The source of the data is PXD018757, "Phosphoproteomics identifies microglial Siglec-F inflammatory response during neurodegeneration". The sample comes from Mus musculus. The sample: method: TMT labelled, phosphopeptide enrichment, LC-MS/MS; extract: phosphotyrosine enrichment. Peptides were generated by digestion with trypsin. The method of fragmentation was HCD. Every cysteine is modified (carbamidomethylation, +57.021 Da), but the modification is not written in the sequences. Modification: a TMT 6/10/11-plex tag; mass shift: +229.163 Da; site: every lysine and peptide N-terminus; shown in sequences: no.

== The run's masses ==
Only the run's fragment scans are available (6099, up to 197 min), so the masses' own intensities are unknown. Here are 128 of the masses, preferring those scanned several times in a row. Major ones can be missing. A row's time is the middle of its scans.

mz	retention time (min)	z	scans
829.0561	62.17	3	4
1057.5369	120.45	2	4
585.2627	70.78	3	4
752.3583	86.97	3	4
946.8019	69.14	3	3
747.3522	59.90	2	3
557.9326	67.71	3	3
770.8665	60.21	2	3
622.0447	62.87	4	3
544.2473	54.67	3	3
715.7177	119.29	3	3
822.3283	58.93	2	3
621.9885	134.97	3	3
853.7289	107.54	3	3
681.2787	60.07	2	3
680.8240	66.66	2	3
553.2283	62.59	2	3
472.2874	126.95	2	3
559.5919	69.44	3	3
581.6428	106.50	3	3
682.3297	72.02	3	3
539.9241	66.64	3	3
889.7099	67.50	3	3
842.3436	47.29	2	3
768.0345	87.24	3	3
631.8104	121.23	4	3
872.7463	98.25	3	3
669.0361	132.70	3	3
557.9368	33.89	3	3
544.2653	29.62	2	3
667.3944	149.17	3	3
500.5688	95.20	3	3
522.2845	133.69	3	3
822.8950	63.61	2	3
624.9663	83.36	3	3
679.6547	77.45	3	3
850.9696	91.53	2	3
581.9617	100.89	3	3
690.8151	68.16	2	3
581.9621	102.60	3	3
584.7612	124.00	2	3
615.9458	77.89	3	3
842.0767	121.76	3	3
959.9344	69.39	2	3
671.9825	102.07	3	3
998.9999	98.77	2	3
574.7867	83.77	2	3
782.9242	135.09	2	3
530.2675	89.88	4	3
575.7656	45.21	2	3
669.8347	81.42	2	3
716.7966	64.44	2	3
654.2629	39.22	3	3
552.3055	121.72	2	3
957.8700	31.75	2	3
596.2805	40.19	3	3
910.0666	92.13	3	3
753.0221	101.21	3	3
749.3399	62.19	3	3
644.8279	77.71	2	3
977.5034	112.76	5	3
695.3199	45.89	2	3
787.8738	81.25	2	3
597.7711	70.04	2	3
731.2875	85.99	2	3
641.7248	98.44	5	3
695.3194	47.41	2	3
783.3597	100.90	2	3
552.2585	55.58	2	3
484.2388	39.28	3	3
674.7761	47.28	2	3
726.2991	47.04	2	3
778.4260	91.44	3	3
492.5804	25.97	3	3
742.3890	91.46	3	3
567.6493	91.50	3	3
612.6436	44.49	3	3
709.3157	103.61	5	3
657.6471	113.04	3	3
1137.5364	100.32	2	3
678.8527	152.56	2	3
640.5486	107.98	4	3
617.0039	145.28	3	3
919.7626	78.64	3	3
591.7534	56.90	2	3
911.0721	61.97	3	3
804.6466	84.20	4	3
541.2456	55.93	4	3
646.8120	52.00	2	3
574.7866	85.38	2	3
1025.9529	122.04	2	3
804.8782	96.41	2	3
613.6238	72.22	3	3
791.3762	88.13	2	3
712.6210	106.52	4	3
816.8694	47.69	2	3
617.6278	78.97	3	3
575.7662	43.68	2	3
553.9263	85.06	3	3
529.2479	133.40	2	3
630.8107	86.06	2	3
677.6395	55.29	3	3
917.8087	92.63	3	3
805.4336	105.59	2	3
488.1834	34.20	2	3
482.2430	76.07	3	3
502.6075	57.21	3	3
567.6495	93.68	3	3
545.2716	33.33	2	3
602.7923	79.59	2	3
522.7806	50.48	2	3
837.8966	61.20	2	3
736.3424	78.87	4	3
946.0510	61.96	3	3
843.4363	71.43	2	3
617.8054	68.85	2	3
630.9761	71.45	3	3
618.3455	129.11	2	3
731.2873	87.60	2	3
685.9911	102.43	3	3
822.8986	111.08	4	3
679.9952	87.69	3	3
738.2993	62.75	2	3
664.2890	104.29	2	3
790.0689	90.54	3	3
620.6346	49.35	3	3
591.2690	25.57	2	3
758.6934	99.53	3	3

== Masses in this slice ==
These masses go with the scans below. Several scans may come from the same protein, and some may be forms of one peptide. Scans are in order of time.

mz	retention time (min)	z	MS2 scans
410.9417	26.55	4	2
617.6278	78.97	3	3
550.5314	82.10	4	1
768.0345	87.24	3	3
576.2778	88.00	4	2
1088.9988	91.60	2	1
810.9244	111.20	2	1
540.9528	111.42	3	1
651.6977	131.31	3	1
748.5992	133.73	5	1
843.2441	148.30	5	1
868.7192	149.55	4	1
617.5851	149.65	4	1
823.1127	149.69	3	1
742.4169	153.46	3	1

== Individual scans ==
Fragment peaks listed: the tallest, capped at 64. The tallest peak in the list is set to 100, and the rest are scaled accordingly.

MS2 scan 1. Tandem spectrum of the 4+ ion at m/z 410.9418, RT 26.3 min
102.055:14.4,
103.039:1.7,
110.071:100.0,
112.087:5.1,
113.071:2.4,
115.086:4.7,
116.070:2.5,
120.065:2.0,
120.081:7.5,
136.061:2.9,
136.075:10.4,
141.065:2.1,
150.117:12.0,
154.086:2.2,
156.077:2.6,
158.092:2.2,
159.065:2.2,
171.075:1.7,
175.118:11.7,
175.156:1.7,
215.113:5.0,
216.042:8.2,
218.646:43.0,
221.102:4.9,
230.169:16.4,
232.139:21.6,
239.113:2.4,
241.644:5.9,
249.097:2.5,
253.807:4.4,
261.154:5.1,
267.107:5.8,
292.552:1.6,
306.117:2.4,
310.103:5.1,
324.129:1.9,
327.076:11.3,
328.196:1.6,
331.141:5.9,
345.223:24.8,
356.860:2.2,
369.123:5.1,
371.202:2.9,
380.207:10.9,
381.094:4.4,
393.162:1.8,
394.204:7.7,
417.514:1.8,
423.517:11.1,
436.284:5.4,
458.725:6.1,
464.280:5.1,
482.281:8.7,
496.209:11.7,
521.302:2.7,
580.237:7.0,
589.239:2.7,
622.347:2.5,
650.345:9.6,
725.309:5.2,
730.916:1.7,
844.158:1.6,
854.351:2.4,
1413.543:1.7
Call: PHGEHEY(ph)HLGR
Assignment confidence: high
Competing matches: -
Source protein: Ras/Rap GTPase-activating protein SynGAP (Syngap1, F6SEU4)
Assigned peaks: 102.055 imm(E) | 110.071 imm(H) | 112.087 imm(R-NH3) | 136.075 imm(Y) | 158.092 y1-NH3+ | 175.118 y1+ | 215.113 y2-NH3+ | 216.042 imm(Y(ph)) | 230.169 cleaved tag | 232.139 y2+ | 239.113 internal-EH-CO | 241.644 y4++ | 249.097 internal-EH-H2O | 261.154 b3++ | 267.107 internal-EH | 306.117 internal-HGE-H2O | 324.129 internal-HGE | 328.196 y3-NH3+ | 331.141 y7+++ | 345.223 y3+ | 381.094 internal-Y(ph)H | 393.162 y9+++ | 394.204 b5++ | 436.284 a2+ | 458.725 b6++ | 464.280 b2+ | 482.281 y4+ | 496.209 y7++ | 521.302 b3+ | 580.237 b7++ | 589.239 y9++ | 622.347 a4+ | 650.345 b4+ | 725.309 y5+ | 854.351 y6+

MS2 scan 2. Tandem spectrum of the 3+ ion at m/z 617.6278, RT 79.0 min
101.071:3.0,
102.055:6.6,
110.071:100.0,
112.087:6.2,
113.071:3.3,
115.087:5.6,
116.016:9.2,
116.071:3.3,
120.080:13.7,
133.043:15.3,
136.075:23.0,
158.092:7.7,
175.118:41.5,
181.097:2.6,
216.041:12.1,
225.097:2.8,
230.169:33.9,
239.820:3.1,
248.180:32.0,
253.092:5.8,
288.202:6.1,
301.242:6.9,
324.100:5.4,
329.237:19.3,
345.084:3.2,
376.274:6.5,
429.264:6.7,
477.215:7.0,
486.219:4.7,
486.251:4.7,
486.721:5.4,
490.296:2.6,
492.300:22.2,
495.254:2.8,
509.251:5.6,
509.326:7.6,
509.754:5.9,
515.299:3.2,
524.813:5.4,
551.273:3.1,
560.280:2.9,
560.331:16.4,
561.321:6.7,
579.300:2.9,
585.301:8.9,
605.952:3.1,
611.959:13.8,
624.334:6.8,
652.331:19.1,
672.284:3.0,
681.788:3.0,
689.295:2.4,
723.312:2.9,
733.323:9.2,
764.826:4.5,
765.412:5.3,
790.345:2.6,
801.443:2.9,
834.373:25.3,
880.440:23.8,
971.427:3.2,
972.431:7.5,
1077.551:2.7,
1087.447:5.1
Call: VYCIDHTY(ph)TTIR
Assignment confidence: high
Competing matches: -
Source protein: Rap guanine nucleotide exchange factor 4 (Rapgef4, Q9EQZ6)
Assigned peaks: 110.071 imm(H) | 112.087 imm(R-NH3) | 133.043 imm(C(cam)) | 136.075 imm(Y) | 158.092 y1-NH3+ | 175.118 y1+ | 216.041 imm(Y(ph)) | 225.097 internal-DH-CO | 230.169 cleaved tag | 253.092 internal-DH | 288.202 y2+ | 301.242 a1+ | 324.100 internal-YC | 329.237 b1+ | 345.084 internal-TY(ph) | 477.215 y7-H2O++ | 486.219 y7++ | 486.721 y7++ iso1 | 490.296 y4+ | 492.300 b2+ | 509.251 b6++ | 509.754 b6++ iso1 | 624.334 a3+ | 652.331 b3+ | 672.284 b8-H2O++ | 733.323 y5+ | 765.412 b4+ | 834.373 y6+ | 880.440 b5+ | 971.427 y7+

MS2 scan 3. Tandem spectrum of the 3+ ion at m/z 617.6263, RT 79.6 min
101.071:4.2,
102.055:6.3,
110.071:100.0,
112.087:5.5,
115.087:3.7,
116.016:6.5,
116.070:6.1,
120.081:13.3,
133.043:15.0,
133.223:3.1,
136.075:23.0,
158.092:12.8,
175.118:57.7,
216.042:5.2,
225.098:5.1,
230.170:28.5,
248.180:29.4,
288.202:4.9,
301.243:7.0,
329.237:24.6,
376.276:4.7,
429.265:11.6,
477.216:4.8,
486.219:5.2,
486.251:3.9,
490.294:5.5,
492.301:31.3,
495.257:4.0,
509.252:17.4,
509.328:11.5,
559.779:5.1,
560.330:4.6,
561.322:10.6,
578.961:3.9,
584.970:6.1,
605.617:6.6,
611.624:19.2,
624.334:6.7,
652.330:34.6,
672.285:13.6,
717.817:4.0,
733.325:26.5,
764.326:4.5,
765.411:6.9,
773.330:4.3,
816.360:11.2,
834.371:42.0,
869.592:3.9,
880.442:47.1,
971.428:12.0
Same precursor as scan 2. The peaks in common include scan 2's b6++, y1+, y2+, y4+, y5+, y6+, y7+ and y7++.
Call: VYCIDHTY(ph)TTIR
Assignment confidence: high
Competing matches: -
Source protein: Rap guanine nucleotide exchange factor 4 (Rapgef4, Q9EQZ6)
Assigned peaks: 110.071 imm(H) | 112.087 imm(R-NH3) | 133.043 imm(C(cam)) | 136.075 imm(Y) | 158.092 y1-NH3+ | 175.118 y1+ | 216.042 imm(Y(ph)) | 230.170 cleaved tag | 288.202 y2+ | 301.243 a1+ | 329.237 b1+ | 477.216 y7-H2O++ | 486.219 y7++ | 490.294 y4+ | 492.301 b2+ | 509.252 b6++ | 559.779 b7++ | 584.970 precursor-H3PO4+++ | 611.624 precursor-H2O+++ | 624.334 a3+ | 652.330 b3+ | 672.285 b8-H2O++ | 733.325 y5+ | 765.411 b4+ | 773.330 b10-H2O++ | 816.360 y6-H2O+ | 834.371 y6+ | 880.442 b5+ | 971.428 y7+

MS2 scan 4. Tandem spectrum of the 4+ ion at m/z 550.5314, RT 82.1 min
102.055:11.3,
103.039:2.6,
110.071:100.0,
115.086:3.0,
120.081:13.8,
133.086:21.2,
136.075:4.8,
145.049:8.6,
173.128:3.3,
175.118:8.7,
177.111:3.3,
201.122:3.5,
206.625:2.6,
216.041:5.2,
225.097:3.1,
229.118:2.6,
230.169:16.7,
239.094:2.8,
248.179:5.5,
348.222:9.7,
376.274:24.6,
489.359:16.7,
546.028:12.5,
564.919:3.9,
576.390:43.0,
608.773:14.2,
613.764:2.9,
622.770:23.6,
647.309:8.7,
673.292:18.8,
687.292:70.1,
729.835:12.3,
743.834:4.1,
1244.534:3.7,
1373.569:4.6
Call: LDREY(ph)EEEIHSLK
Assignment confidence: high
Competing matches: -
Source protein: a variant or close relative of Ras/Rap GTPase-activating protein SynGAP (Syngap1, F6SEU4)
Assigned peaks: 102.055 imm(E) | 110.071 imm(H) | 136.075 imm(Y) | 173.128 internal-SL-CO | 201.122 internal-SL | 216.041 imm(Y(ph)) | 225.097 internal-HS | 230.169 cleaved tag | 348.222 y4-H2O++ | 376.274 y1+ | 489.359 y2+ | 546.028 precursor-H2O++++ | 576.390 y3+ | 613.764 b7-H2O++ | 622.770 b7++ | 687.292 b8++ | 743.834 b9++ | 1244.534 b7+ | 1373.569 b8+

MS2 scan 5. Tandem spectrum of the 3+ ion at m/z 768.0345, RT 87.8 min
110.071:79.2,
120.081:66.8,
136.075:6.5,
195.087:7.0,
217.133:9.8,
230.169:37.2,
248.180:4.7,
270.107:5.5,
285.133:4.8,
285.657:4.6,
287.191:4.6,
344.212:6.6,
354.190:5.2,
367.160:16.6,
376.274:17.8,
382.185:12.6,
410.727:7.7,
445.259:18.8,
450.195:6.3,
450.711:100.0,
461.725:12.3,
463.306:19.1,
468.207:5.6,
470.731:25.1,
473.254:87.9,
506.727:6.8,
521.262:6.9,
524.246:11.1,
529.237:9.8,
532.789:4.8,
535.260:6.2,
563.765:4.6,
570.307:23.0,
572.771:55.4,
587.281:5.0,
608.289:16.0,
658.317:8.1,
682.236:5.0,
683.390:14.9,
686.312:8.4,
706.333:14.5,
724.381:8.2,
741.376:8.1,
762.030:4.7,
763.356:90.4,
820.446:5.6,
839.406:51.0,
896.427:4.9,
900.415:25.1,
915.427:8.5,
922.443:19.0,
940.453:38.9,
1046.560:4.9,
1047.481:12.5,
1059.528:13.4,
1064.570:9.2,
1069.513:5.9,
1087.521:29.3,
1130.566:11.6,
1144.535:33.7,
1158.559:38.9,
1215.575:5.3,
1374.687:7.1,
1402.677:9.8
Call: GGEPPGDTFAPFHGY(ph)SK
Assignment confidence: high
Competing matches: -
Source protein: Ras/Rap GTPase-activating protein SynGAP (Syngap1, F6SEU4)
Assigned peaks: 110.071 imm(H) | 120.081 imm(F) | 136.075 imm(Y) | 195.087 internal-HG | 230.169 cleaved tag | 270.107 internal-PGD | 285.133 internal-FH | 287.191 b1+ | 344.212 b2+ | 367.160 internal-PPGD | 376.274 y1+ | 382.185 y4++ | 445.259 a3+ | 450.711 y5++ | 463.306 y2+ | 468.207 internal-PPGDT | 473.254 b3+ | 524.246 y6++ | 563.765 y7-H2O++ | 570.307 b4+ | 572.771 y7++ | 608.289 y8++ | 682.236 internal-PFHGY(ph) | 706.333 y3+ | 724.381 b6+ | 762.030 precursor-H2O+++ | 763.356 y4+ | 839.406 b7+ | 900.415 y5+ | 915.427 y14++ | 922.443 b8-H2O+ | 940.453 b8+ | 1047.481 y6+ | 1059.528 a9+ | 1069.513 b9-H2O+ | 1087.521 b9+ | 1130.566 a10+ | 1144.535 y7+ | 1158.559 b10+ | 1215.575 y8+ | 1374.687 a12+ | 1402.677 b12+

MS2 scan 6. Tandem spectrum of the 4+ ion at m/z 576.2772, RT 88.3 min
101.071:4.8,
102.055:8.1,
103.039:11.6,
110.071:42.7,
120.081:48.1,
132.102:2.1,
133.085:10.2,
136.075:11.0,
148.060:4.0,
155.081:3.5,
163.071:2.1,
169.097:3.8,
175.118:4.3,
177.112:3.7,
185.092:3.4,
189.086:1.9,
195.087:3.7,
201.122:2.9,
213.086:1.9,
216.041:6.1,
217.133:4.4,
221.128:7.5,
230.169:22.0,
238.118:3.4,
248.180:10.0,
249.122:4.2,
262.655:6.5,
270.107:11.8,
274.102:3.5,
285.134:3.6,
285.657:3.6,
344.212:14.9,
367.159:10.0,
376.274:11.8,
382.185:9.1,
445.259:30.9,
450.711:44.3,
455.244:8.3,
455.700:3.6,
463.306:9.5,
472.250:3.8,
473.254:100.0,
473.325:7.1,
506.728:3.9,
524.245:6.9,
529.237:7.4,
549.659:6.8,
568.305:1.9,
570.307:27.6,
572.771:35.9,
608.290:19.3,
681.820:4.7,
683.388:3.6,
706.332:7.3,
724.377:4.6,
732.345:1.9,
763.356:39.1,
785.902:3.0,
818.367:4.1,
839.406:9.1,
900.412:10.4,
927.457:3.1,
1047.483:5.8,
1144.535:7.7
Same neutral mass as scan 5, at another charge. The peaks in common include scan 5's y4++, y5+, y5++, y6+, y6++, y7+, y7++ and y8++.
Call: GGEPPGDTFAPFHGY(ph)SK
Assignment confidence: high
Competing matches: -
Source protein: Ras/Rap GTPase-activating protein SynGAP (Syngap1, F6SEU4)
Assigned peaks: 102.055 imm(E) | 110.071 imm(H) | 120.081 imm(F) | 136.075 imm(Y) | 155.081 internal-PG | 169.097 internal-AP | 195.087 internal-HG | 216.041 imm(Y(ph)) | 221.128 internal-TF-CO | 230.169 cleaved tag | 249.122 internal-TF | 270.107 internal-PGD | 274.102 internal-GDT | 285.134 internal-FH | 344.212 b2+ | 367.159 internal-PPGD | 376.274 y1+ | 382.185 y4++ | 445.259 a3+ | 450.711 y5++ | 455.244 b3-H2O+ | 463.306 y2+ | 473.254 b3+ | 524.245 y6++ | 570.307 b4+ | 572.771 y7++ | 608.290 y8++ | 681.820 y9++ | 706.332 y3+ | 724.377 b6+ | 732.345 y10++ | 763.356 y4+ | 818.367 y12++ | 839.406 b7+ | 900.412 y5+ | 1047.483 y6+ | 1144.535 y7+

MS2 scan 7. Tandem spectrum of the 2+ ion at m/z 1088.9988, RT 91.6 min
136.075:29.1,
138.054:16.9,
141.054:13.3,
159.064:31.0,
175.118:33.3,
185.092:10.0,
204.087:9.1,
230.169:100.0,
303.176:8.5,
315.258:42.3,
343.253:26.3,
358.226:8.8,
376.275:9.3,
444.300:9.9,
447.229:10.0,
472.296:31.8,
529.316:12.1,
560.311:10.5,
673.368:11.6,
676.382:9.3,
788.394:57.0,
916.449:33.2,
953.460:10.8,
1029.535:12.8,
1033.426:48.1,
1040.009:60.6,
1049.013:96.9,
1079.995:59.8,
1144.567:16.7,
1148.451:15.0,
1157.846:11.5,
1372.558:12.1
Call: IEGSGDQIDTY(ph)ELSGGAR
Assignment confidence: high
Competing matches: -
Source protein: Dynamin-1 (Dnm1, P39053)
Assigned peaks: 136.075 imm(Y) | 175.118 y1+ | 230.169 cleaved tag | 303.176 y3+ | 315.258 a1+ | 343.253 b1+ | 444.300 a2+ | 447.229 y5+ | 472.296 b2+ | 529.316 b3+ | 560.311 y6+ | 673.368 b5+ | 788.394 b6+ | 916.449 b7+ | 1029.535 b8+ | 1033.426 y9+ | 1040.009 precursor-H3PO4++ | 1079.995 precursor-H2O++ | 1144.567 b9+ | 1148.451 y10+

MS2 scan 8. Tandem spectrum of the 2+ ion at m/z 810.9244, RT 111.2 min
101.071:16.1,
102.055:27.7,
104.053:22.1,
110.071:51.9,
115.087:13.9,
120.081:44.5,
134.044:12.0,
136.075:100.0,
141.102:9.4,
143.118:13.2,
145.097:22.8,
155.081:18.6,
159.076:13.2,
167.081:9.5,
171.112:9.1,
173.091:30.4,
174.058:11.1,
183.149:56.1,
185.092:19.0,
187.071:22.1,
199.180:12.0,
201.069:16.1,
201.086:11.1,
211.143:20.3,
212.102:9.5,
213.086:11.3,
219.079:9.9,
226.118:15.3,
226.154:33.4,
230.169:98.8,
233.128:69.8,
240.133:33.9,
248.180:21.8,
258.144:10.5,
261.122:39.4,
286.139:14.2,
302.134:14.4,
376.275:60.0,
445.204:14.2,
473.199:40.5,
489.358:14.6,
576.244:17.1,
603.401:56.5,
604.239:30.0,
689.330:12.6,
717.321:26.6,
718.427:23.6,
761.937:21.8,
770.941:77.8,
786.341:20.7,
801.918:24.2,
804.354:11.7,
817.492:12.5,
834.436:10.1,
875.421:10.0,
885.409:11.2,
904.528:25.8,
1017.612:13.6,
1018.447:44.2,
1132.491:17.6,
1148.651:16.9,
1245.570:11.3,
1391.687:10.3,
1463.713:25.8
Call: Y(ph)MLSVDNLK
Assignment confidence: high
Competing matches: -
Source protein: Dynamin-1 (Dnm1, P39053)
Assigned peaks: 104.053 imm(M) | 136.075 imm(Y) | 230.169 cleaved tag | 302.134 internal-SVD | 376.275 y1+ | 445.204 a1+ | 473.199 b1+ | 489.358 y2+ | 576.244 a2+ | 603.401 y3+ | 604.239 b2+ | 689.330 a3+ | 717.321 b3+ | 718.427 y4+ | 761.937 precursor-H3PO4++ | 786.341 b4-H2O+ | 801.918 precursor-H2O++ | 804.354 b4+ | 817.492 y5+ | 885.409 b5-H2O+ | 904.528 y6+ | 1017.612 y7+ | 1018.447 b6+ | 1132.491 b7+ | 1148.651 y8+ | 1245.570 b8+

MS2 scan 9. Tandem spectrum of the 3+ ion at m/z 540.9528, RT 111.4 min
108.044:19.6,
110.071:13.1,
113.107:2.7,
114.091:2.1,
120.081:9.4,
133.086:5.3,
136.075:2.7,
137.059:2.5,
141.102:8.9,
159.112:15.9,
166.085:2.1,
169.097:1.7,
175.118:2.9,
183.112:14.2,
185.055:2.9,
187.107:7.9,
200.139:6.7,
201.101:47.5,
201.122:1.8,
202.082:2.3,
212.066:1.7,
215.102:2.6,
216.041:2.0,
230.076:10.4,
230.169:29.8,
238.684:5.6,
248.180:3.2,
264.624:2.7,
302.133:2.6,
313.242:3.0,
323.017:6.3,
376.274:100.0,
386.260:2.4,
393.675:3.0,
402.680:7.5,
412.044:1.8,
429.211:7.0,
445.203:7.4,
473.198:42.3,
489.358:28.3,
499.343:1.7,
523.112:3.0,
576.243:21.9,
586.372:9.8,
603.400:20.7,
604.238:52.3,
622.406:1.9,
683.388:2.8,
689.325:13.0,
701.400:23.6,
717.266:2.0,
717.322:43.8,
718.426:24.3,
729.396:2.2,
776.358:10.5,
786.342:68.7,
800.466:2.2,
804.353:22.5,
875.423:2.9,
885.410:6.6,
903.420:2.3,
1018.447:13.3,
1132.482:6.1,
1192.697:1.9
The same neutral mass as scan 8, in a different charge state and at about the same time. Shared peaks include that scan's b3+, b4+, b6+, b7+, y1+, y2+, y3+ and y4+.
Call: Y(ph)MLSVDNLK
Assignment confidence: high
Competing matches: -
Source protein: Dynamin-1 (Dnm1, P39053)
Assigned peaks: 136.075 imm(Y) | 159.112 internal-SV-CO | 169.097 internal-SV-H2O | 183.112 internal-LS-H2O | 187.107 internal-SV | 201.122 internal-LS | 202.082 internal-DN-CO | 215.102 internal-VD | 216.041 imm(Y(ph)) | 230.076 internal-DN | 230.169 cleaved tag | 302.133 internal-SVD | 376.274 y1+ | 445.203 a1+ | 473.198 b1+ | 489.358 y2+ | 576.243 a2+ | 586.372 y3-NH3+ | 603.400 y3+ | 604.238 b2+ | 689.325 a3+ | 701.400 y4-NH3+ | 717.322 b3+ | 718.426 y4+ | 776.358 a4+ | 786.342 b4-H2O+ | 800.466 y5-NH3+ | 804.353 b4+ | 875.423 a5+ | 885.410 b5-H2O+ | 903.420 b5+ | 1018.447 b6+ | 1132.482 b7+

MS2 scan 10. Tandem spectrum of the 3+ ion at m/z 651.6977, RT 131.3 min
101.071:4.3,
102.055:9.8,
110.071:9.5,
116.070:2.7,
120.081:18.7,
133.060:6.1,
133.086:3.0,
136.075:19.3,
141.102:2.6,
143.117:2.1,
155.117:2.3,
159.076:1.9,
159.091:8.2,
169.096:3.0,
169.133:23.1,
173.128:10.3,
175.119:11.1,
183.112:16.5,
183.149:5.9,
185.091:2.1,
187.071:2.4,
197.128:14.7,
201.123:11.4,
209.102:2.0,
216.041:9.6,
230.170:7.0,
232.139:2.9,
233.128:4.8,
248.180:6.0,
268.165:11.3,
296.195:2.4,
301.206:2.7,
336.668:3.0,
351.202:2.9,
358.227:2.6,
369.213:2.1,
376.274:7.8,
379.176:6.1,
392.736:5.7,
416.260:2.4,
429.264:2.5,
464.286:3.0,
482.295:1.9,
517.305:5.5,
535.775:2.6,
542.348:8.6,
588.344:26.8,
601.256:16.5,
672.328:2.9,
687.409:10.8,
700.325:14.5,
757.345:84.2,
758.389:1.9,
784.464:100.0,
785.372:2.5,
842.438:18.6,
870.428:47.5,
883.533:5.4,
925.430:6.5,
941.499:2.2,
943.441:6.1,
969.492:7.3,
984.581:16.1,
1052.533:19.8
Call: AGY(ph)VGLVTVPVATLAGR
Assignment confidence: high
Competing matches: -
Source protein: Ras/Rap GTPase-activating protein SynGAP (Syngap1, F6SEU4)
Assigned peaks: 136.075 imm(Y) | 169.133 internal-VP-CO | 173.128 internal-VT-CO | 175.119 y1+ | 183.112 internal-VT-H2O | 197.128 internal-VP | 201.123 internal-VT | 216.041 imm(Y(ph)) | 230.170 cleaved tag | 232.139 y2+ | 268.165 internal-PVA | 296.195 internal-VPV | 301.206 b1+ | 358.227 b2+ | 369.213 internal-PVAT | 392.736 y8++ | 416.260 y4+ | 482.295 internal-PVATL | 517.305 y5+ | 588.344 y6+ | 601.256 b3+ | 672.328 a4+ | 687.409 y7+ | 700.325 b4+ | 757.345 b5+ | 784.464 y8+ | 842.438 a6+ | 870.428 b6+ | 883.533 y9+ | 941.499 a7+ | 969.492 b7+ | 984.581 y10+ | 1052.533 b8-H2O+

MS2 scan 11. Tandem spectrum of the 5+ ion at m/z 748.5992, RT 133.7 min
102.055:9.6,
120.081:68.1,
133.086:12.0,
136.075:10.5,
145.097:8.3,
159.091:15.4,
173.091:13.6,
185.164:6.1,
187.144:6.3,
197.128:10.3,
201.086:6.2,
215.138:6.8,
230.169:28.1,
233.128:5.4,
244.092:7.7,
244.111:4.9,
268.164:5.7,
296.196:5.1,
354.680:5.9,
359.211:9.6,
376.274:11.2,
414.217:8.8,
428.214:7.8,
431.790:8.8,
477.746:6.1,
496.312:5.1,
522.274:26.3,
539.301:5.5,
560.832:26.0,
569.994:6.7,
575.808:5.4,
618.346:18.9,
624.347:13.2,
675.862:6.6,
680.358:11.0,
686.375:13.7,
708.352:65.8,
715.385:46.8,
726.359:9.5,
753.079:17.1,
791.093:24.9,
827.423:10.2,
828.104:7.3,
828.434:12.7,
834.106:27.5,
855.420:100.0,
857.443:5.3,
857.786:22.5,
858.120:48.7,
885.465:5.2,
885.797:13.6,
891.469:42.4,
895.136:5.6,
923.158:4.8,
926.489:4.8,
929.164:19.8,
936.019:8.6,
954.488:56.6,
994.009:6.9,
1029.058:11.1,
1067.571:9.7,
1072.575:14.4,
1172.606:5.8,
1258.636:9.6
Call: EYWFVLTAENLSWYKDDEEKEK
Assignment confidence: high
Competing matches: -
Source protein: Dynamin-1 (Dnm1, P39053)
Assigned peaks: 102.055 imm(E) | 120.081 imm(F) | 136.075 imm(Y) | 145.097 internal-TA-CO | 159.091 imm(W) | 173.091 internal-TA | 187.144 internal-LT-CO | 197.128 internal-LT-H2O | 201.086 internal-AE | 215.138 internal-LT | 230.169 cleaved tag | 244.092 internal-EN | 359.211 b1+ | 376.274 y1+ | 428.214 internal-AENL | 431.790 y3++ | 496.312 y4++ | 522.274 b2+ | 560.832 y5++ | 569.994 y8+++ | 618.346 y6++ | 624.347 y9+++ | 675.862 y7++ | 680.358 a3+ | 686.375 y10+++ | 708.352 b3+ | 715.385 y11+++ | 753.079 y12+++ | 791.093 y13+++ | 827.423 a4+ | 834.106 y14+++ | 855.420 b4+ | 857.786 y15+++ | 858.120 y15+++ iso1 | 891.469 y16+++ | 926.489 a5+ | 929.164 y17+++ | 936.019 y9++ | 954.488 b5+ | 1029.058 y10++ | 1067.571 b6+ | 1072.575 y11++

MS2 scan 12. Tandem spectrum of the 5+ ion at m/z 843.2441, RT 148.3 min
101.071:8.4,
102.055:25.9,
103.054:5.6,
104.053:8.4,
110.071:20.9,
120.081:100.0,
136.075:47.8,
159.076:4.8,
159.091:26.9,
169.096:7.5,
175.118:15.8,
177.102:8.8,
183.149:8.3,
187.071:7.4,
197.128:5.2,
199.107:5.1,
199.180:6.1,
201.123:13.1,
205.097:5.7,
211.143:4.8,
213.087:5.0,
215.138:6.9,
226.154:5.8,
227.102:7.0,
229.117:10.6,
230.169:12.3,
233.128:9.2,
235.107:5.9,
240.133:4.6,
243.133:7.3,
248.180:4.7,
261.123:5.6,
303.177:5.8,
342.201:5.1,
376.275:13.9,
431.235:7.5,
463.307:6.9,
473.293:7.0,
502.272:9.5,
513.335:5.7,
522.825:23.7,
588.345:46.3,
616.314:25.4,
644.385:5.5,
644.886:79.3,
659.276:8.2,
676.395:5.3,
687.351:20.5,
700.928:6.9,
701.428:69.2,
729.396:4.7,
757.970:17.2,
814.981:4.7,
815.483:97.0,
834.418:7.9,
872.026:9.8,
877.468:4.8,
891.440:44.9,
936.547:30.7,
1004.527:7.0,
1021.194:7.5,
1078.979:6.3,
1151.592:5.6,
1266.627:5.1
Call: TKEQVMLLIDIELAYMNTNHEDFIGFANAQQR selected as M+1
Assignment confidence: low
Competing matches: TKEQVMLLIDIELAYMNTN(deam)HEDFIGFANAQQR (very low); TKEQVMLLIDIELAYMN(deam)TNHEDFIGFANAQQR (very low)
A deamidated peptide is hard to tell from a heavier isotope of the unmodified one.
Source protein: Dynamin-1 (Dnm1, P39053)
Assigned peaks (top candidate): 101.071 imm(Q) | 102.055 imm(E) | 104.053 imm(M) | 110.071 imm(H) | 120.081 imm(F) | 136.075 imm(Y) | 175.118 y1+ | 177.102 internal-GF-CO | 201.123 internal-ID-CO | 205.097 internal-GF | 215.138 internal-IE-CO | 229.117 internal-ID | 230.169 cleaved tag | 235.107 internal-AY | 243.133 internal-IE | 303.177 y2+ | 342.201 internal-LID | 431.235 y3+ | 473.293 b4++ | 502.272 y4+ | 522.825 b5++ | 588.345 b6++ | 616.314 y5+ | 644.886 b7++ | 687.351 y6+ | 701.428 b8++ | 757.970 b9++ | 815.483 b10++ | 834.418 y7+ | 872.026 b11++ | 891.440 y8+ | 936.547 b12++ | 1004.527 y9+ | 1151.592 y10+ | 1266.627 y11+

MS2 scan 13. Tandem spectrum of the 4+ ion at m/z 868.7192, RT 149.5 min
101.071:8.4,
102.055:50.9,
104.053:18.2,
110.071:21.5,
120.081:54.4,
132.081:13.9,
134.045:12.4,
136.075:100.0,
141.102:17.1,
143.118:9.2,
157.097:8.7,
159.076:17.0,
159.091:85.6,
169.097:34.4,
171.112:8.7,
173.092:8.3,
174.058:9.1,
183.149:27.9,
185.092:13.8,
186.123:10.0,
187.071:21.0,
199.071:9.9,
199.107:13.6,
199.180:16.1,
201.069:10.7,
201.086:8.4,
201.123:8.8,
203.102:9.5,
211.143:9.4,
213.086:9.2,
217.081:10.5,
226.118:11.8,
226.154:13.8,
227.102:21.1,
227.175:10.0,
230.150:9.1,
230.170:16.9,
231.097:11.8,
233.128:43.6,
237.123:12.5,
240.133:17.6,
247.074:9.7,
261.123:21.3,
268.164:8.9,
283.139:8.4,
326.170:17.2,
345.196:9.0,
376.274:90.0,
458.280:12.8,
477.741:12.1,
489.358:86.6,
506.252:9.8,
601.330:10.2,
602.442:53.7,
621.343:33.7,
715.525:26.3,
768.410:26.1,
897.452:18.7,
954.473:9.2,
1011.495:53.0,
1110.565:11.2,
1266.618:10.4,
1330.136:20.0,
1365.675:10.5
Call: DLYFEGGVSSVYLWDLDHGFAGVILIK
Assignment confidence: fairly high
Competing matches: -
Source protein: F-actin-capping protein subunit beta (Capzb, P47757)
Assigned peaks: 102.055 imm(E) | 110.071 imm(H) | 120.081 imm(F) | 136.075 imm(Y) | 157.097 internal-GV | 159.076 internal-EG-CO | 159.091 imm(W) | 187.071 internal-EG | 199.180 internal-IL-CO | 227.175 internal-IL | 230.170 cleaved tag | 345.196 b1+ | 376.274 y1+ | 458.280 b2+ | 489.358 y2+ | 602.442 y3+ | 621.343 b3+ | 715.525 y4+ | 768.410 b4+ | 897.452 b5+ | 954.473 b6+ | 1011.495 b7+ | 1110.565 b8+ | 1266.618 b10-H2O+ | 1365.675 b11-H2O+

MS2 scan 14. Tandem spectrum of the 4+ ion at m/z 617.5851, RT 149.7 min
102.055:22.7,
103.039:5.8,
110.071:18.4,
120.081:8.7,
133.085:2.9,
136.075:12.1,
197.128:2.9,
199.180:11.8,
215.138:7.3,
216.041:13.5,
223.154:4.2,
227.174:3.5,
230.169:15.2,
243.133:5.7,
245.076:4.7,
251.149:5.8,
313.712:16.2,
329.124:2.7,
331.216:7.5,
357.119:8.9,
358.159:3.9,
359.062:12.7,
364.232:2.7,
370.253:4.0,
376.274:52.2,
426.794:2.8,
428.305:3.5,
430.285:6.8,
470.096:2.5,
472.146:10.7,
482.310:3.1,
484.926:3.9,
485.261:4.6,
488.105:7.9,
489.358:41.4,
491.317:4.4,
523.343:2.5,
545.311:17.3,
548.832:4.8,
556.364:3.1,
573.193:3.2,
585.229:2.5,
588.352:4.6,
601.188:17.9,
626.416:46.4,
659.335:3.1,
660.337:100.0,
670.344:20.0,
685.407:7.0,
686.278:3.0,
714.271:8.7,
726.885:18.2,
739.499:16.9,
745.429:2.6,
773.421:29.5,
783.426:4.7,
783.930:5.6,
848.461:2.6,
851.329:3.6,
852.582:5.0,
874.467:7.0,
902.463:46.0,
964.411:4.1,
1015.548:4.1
Call: TVDDLEIIY(ph)DELLHIK
Assignment confidence: high
Competing matches: -
Source protein: Rap guanine nucleotide exchange factor 4 (Rapgef4, Q9EQZ6)
Assigned peaks: 102.055 imm(E) | 110.071 imm(H) | 136.075 imm(Y) | 199.180 internal-II-CO | 215.138 internal-LE-CO | 216.041 imm(Y(ph)) | 223.154 internal-LH-CO | 227.174 internal-II | 230.169 cleaved tag | 243.133 internal-LE | 245.076 internal-DE | 251.149 internal-LH | 313.712 y3++ | 329.124 internal-IY(ph)-CO | 331.216 b1+ | 357.119 internal-IY(ph) | 358.159 internal-DLE | 359.062 internal-Y(ph)D | 364.232 internal-LLH | 370.253 y4++ | 376.274 y1+ | 426.794 y5++ | 430.285 b2+ | 470.096 internal-Y(ph)DE-H2O | 472.146 internal-IY(ph)D | 482.310 y6-H2O++ | 484.926 y9+++ | 485.261 y9+++ iso1 | 488.105 internal-Y(ph)DE | 489.358 y2+ | 491.317 y6++ | 545.311 b3+ | 548.832 y7++ | 585.229 internal-IIY(ph)D | 601.188 internal-IY(ph)DE | 626.416 y3+ | 660.337 b4+ | 670.344 y8++ | 726.885 y9++ | 739.499 y4+ | 745.429 a5+ | 773.421 b5+ | 783.426 y10++ | 783.930 y10++ iso1 | 852.582 y5+ | 874.467 a6+ | 902.463 b6+ | 1015.548 b7+

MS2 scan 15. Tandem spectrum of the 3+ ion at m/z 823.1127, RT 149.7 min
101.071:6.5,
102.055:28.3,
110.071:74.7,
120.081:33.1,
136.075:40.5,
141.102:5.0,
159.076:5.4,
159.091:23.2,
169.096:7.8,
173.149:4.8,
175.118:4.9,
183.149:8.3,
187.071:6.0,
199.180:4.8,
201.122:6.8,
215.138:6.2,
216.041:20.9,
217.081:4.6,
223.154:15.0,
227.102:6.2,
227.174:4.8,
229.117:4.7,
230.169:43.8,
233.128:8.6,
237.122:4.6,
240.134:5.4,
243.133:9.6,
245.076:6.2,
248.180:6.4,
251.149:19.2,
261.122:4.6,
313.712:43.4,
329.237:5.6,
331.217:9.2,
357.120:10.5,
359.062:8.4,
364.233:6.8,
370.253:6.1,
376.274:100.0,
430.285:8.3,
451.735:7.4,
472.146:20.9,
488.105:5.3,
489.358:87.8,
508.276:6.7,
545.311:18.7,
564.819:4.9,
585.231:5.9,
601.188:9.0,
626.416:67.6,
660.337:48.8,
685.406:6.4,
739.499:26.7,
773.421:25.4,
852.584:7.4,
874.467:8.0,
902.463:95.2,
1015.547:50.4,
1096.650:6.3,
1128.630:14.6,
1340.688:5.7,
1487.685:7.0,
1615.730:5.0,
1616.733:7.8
Same neutral mass as scan 14, in a different charge state and at about the same time. Recurring here: that scan's b7+, y1+, y2+, y3+, y3++, y4+, y4++ and y5+.
Call: TVDDLEIIY(ph)DELLHIK
Assignment confidence: fairly high
Competing matches: -
Source protein: Rap guanine nucleotide exchange factor 4 (Rapgef4, Q9EQZ6)
Assigned peaks: 102.055 imm(E) | 110.071 imm(H) | 136.075 imm(Y) | 199.180 internal-II-CO | 201.122 internal-DL-CO | 215.138 internal-LE-CO | 216.041 imm(Y(ph)) | 217.081 internal-DE-CO | 223.154 internal-LH-CO | 227.174 internal-II | 229.117 internal-DL | 230.169 cleaved tag | 243.133 internal-LE | 245.076 internal-DE | 251.149 internal-LH | 313.712 y3++ | 331.217 b1+ | 357.120 internal-IY(ph) | 359.062 internal-Y(ph)D | 364.233 internal-LLH | 370.253 y4++ | 376.274 y1+ | 430.285 b2+ | 472.146 internal-IY(ph)D | 488.105 internal-Y(ph)DE | 489.358 y2+ | 545.311 b3+ | 585.231 internal-IIY(ph)D | 601.188 internal-IY(ph)DE | 626.416 y3+ | 660.337 b4+ | 739.499 y4+ | 773.421 b5+ | 852.584 y5+ | 874.467 a6+ | 902.463 b6+ | 1015.547 b7+ | 1096.650 y7+ | 1128.630 b8+ | 1615.730 b11+ | 1616.733 b11+ iso1

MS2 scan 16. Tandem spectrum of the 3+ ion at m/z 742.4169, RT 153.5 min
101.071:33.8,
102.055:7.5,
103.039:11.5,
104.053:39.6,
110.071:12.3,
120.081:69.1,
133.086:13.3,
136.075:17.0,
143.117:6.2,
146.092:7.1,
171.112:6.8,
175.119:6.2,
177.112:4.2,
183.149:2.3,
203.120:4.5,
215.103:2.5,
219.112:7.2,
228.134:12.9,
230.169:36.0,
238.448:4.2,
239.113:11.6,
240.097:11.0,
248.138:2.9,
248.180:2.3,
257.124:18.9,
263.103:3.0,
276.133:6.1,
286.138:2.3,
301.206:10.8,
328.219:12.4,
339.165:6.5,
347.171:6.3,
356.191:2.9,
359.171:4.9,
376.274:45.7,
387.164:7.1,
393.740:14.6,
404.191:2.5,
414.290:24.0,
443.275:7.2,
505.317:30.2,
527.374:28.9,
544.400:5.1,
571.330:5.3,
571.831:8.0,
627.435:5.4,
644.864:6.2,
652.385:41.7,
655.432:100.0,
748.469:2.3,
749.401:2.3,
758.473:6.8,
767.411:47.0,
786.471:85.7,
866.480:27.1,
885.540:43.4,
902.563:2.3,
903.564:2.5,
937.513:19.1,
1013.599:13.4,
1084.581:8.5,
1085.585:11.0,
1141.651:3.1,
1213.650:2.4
Call: ALLQMVQQFAVDFEK
Assignment confidence: high
Competing matches: -
Source protein: Dynamin-1 (Dnm1, P39053) (or a close relative)
Assigned peaks: 101.071 imm(Q) | 102.055 imm(E) | 104.053 imm(M) | 120.081 imm(F) | 143.117 internal-AV-CO | 171.112 internal-AV | 215.103 internal-VD | 219.112 internal-FA | 228.134 internal-VQ | 230.169 cleaved tag | 248.138 internal-QF-CO | 257.124 internal-QQ | 263.103 internal-DF | 276.133 internal-QF | 286.138 internal-AVD | 301.206 b1+ | 347.171 internal-QFA | 356.191 internal-VQQ | 359.171 internal-QMV | 376.274 y1+ | 404.191 internal-QQF | 414.290 b2+ | 505.317 y2+ | 527.374 b3+ | 627.435 a4+ | 652.385 y3+ | 655.432 b4+ | 749.401 y4-H2O+ | 758.473 a5+ | 767.411 y4+ | 786.471 b5+ | 866.480 y5+ | 885.540 b6+ | 937.513 y6+ | 1013.599 b7+ | 1084.581 y7+ | 1085.585 y7+ iso1 | 1141.651 b8+

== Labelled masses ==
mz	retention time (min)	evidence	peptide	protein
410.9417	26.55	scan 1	PHGEHEY(ph)HLGR	Syngap1
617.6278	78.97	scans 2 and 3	VYCIDHTY(ph)TTIR	Rapgef4
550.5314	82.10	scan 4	LDREY(ph)EEEIHSLK	a variant or close relative of Syngap1
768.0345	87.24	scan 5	GGEPPGDTFAPFHGY(ph)SK	Syngap1
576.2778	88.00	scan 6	GGEPPGDTFAPFHGY(ph)SK	Syngap1
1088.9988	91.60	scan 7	IEGSGDQIDTY(ph)ELSGGAR	Dnm1
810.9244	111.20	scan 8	Y(ph)MLSVDNLK	Dnm1
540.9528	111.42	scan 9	Y(ph)MLSVDNLK	Dnm1
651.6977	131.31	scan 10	AGY(ph)VGLVTVPVATLAGR	Syngap1
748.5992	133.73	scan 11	EYWFVLTAENLSWYKDDEEKEK	Dnm1
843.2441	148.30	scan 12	TKEQVMLLIDIELAYMNTNHEDFIGFANAQQR selected as M+1 (uncertain)	Dnm1
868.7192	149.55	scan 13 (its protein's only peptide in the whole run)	DLYFEGGVSSVYLWDLDHGFAGVILIK	Capzb (rests on one peptide)
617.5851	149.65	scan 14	TVDDLEIIY(ph)DELLHIK	Rapgef4
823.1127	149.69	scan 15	TVDDLEIIY(ph)DELLHIK	Rapgef4
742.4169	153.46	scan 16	ALLQMVQQFAVDFEK	Dnm1 (or a close relative)

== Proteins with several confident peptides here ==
- Scans 1, 4, 5, 6 and 10: 4 peptides of Ras/Rap GTPase-activating protein SynGAP (Syngap1, F6SEU4) or of its close relatives.
- Scans 2, 3, 14 and 15: 2 peptides of Rap guanine nucleotide exchange factor 4 (Rapgef4, Q9EQZ6). These scans cover residues 340-355 and 674-685 of its 1011 residues.
- Scans 7, 8, 9, 11, 12 and 16: 5 peptides of Dynamin-1 (Dnm1, P39053). These scans cover residues 328-342, 344-361, 471-502, 540-561 and 563-571 of its 867 residues. 1 of the peptides could also come from a close relative.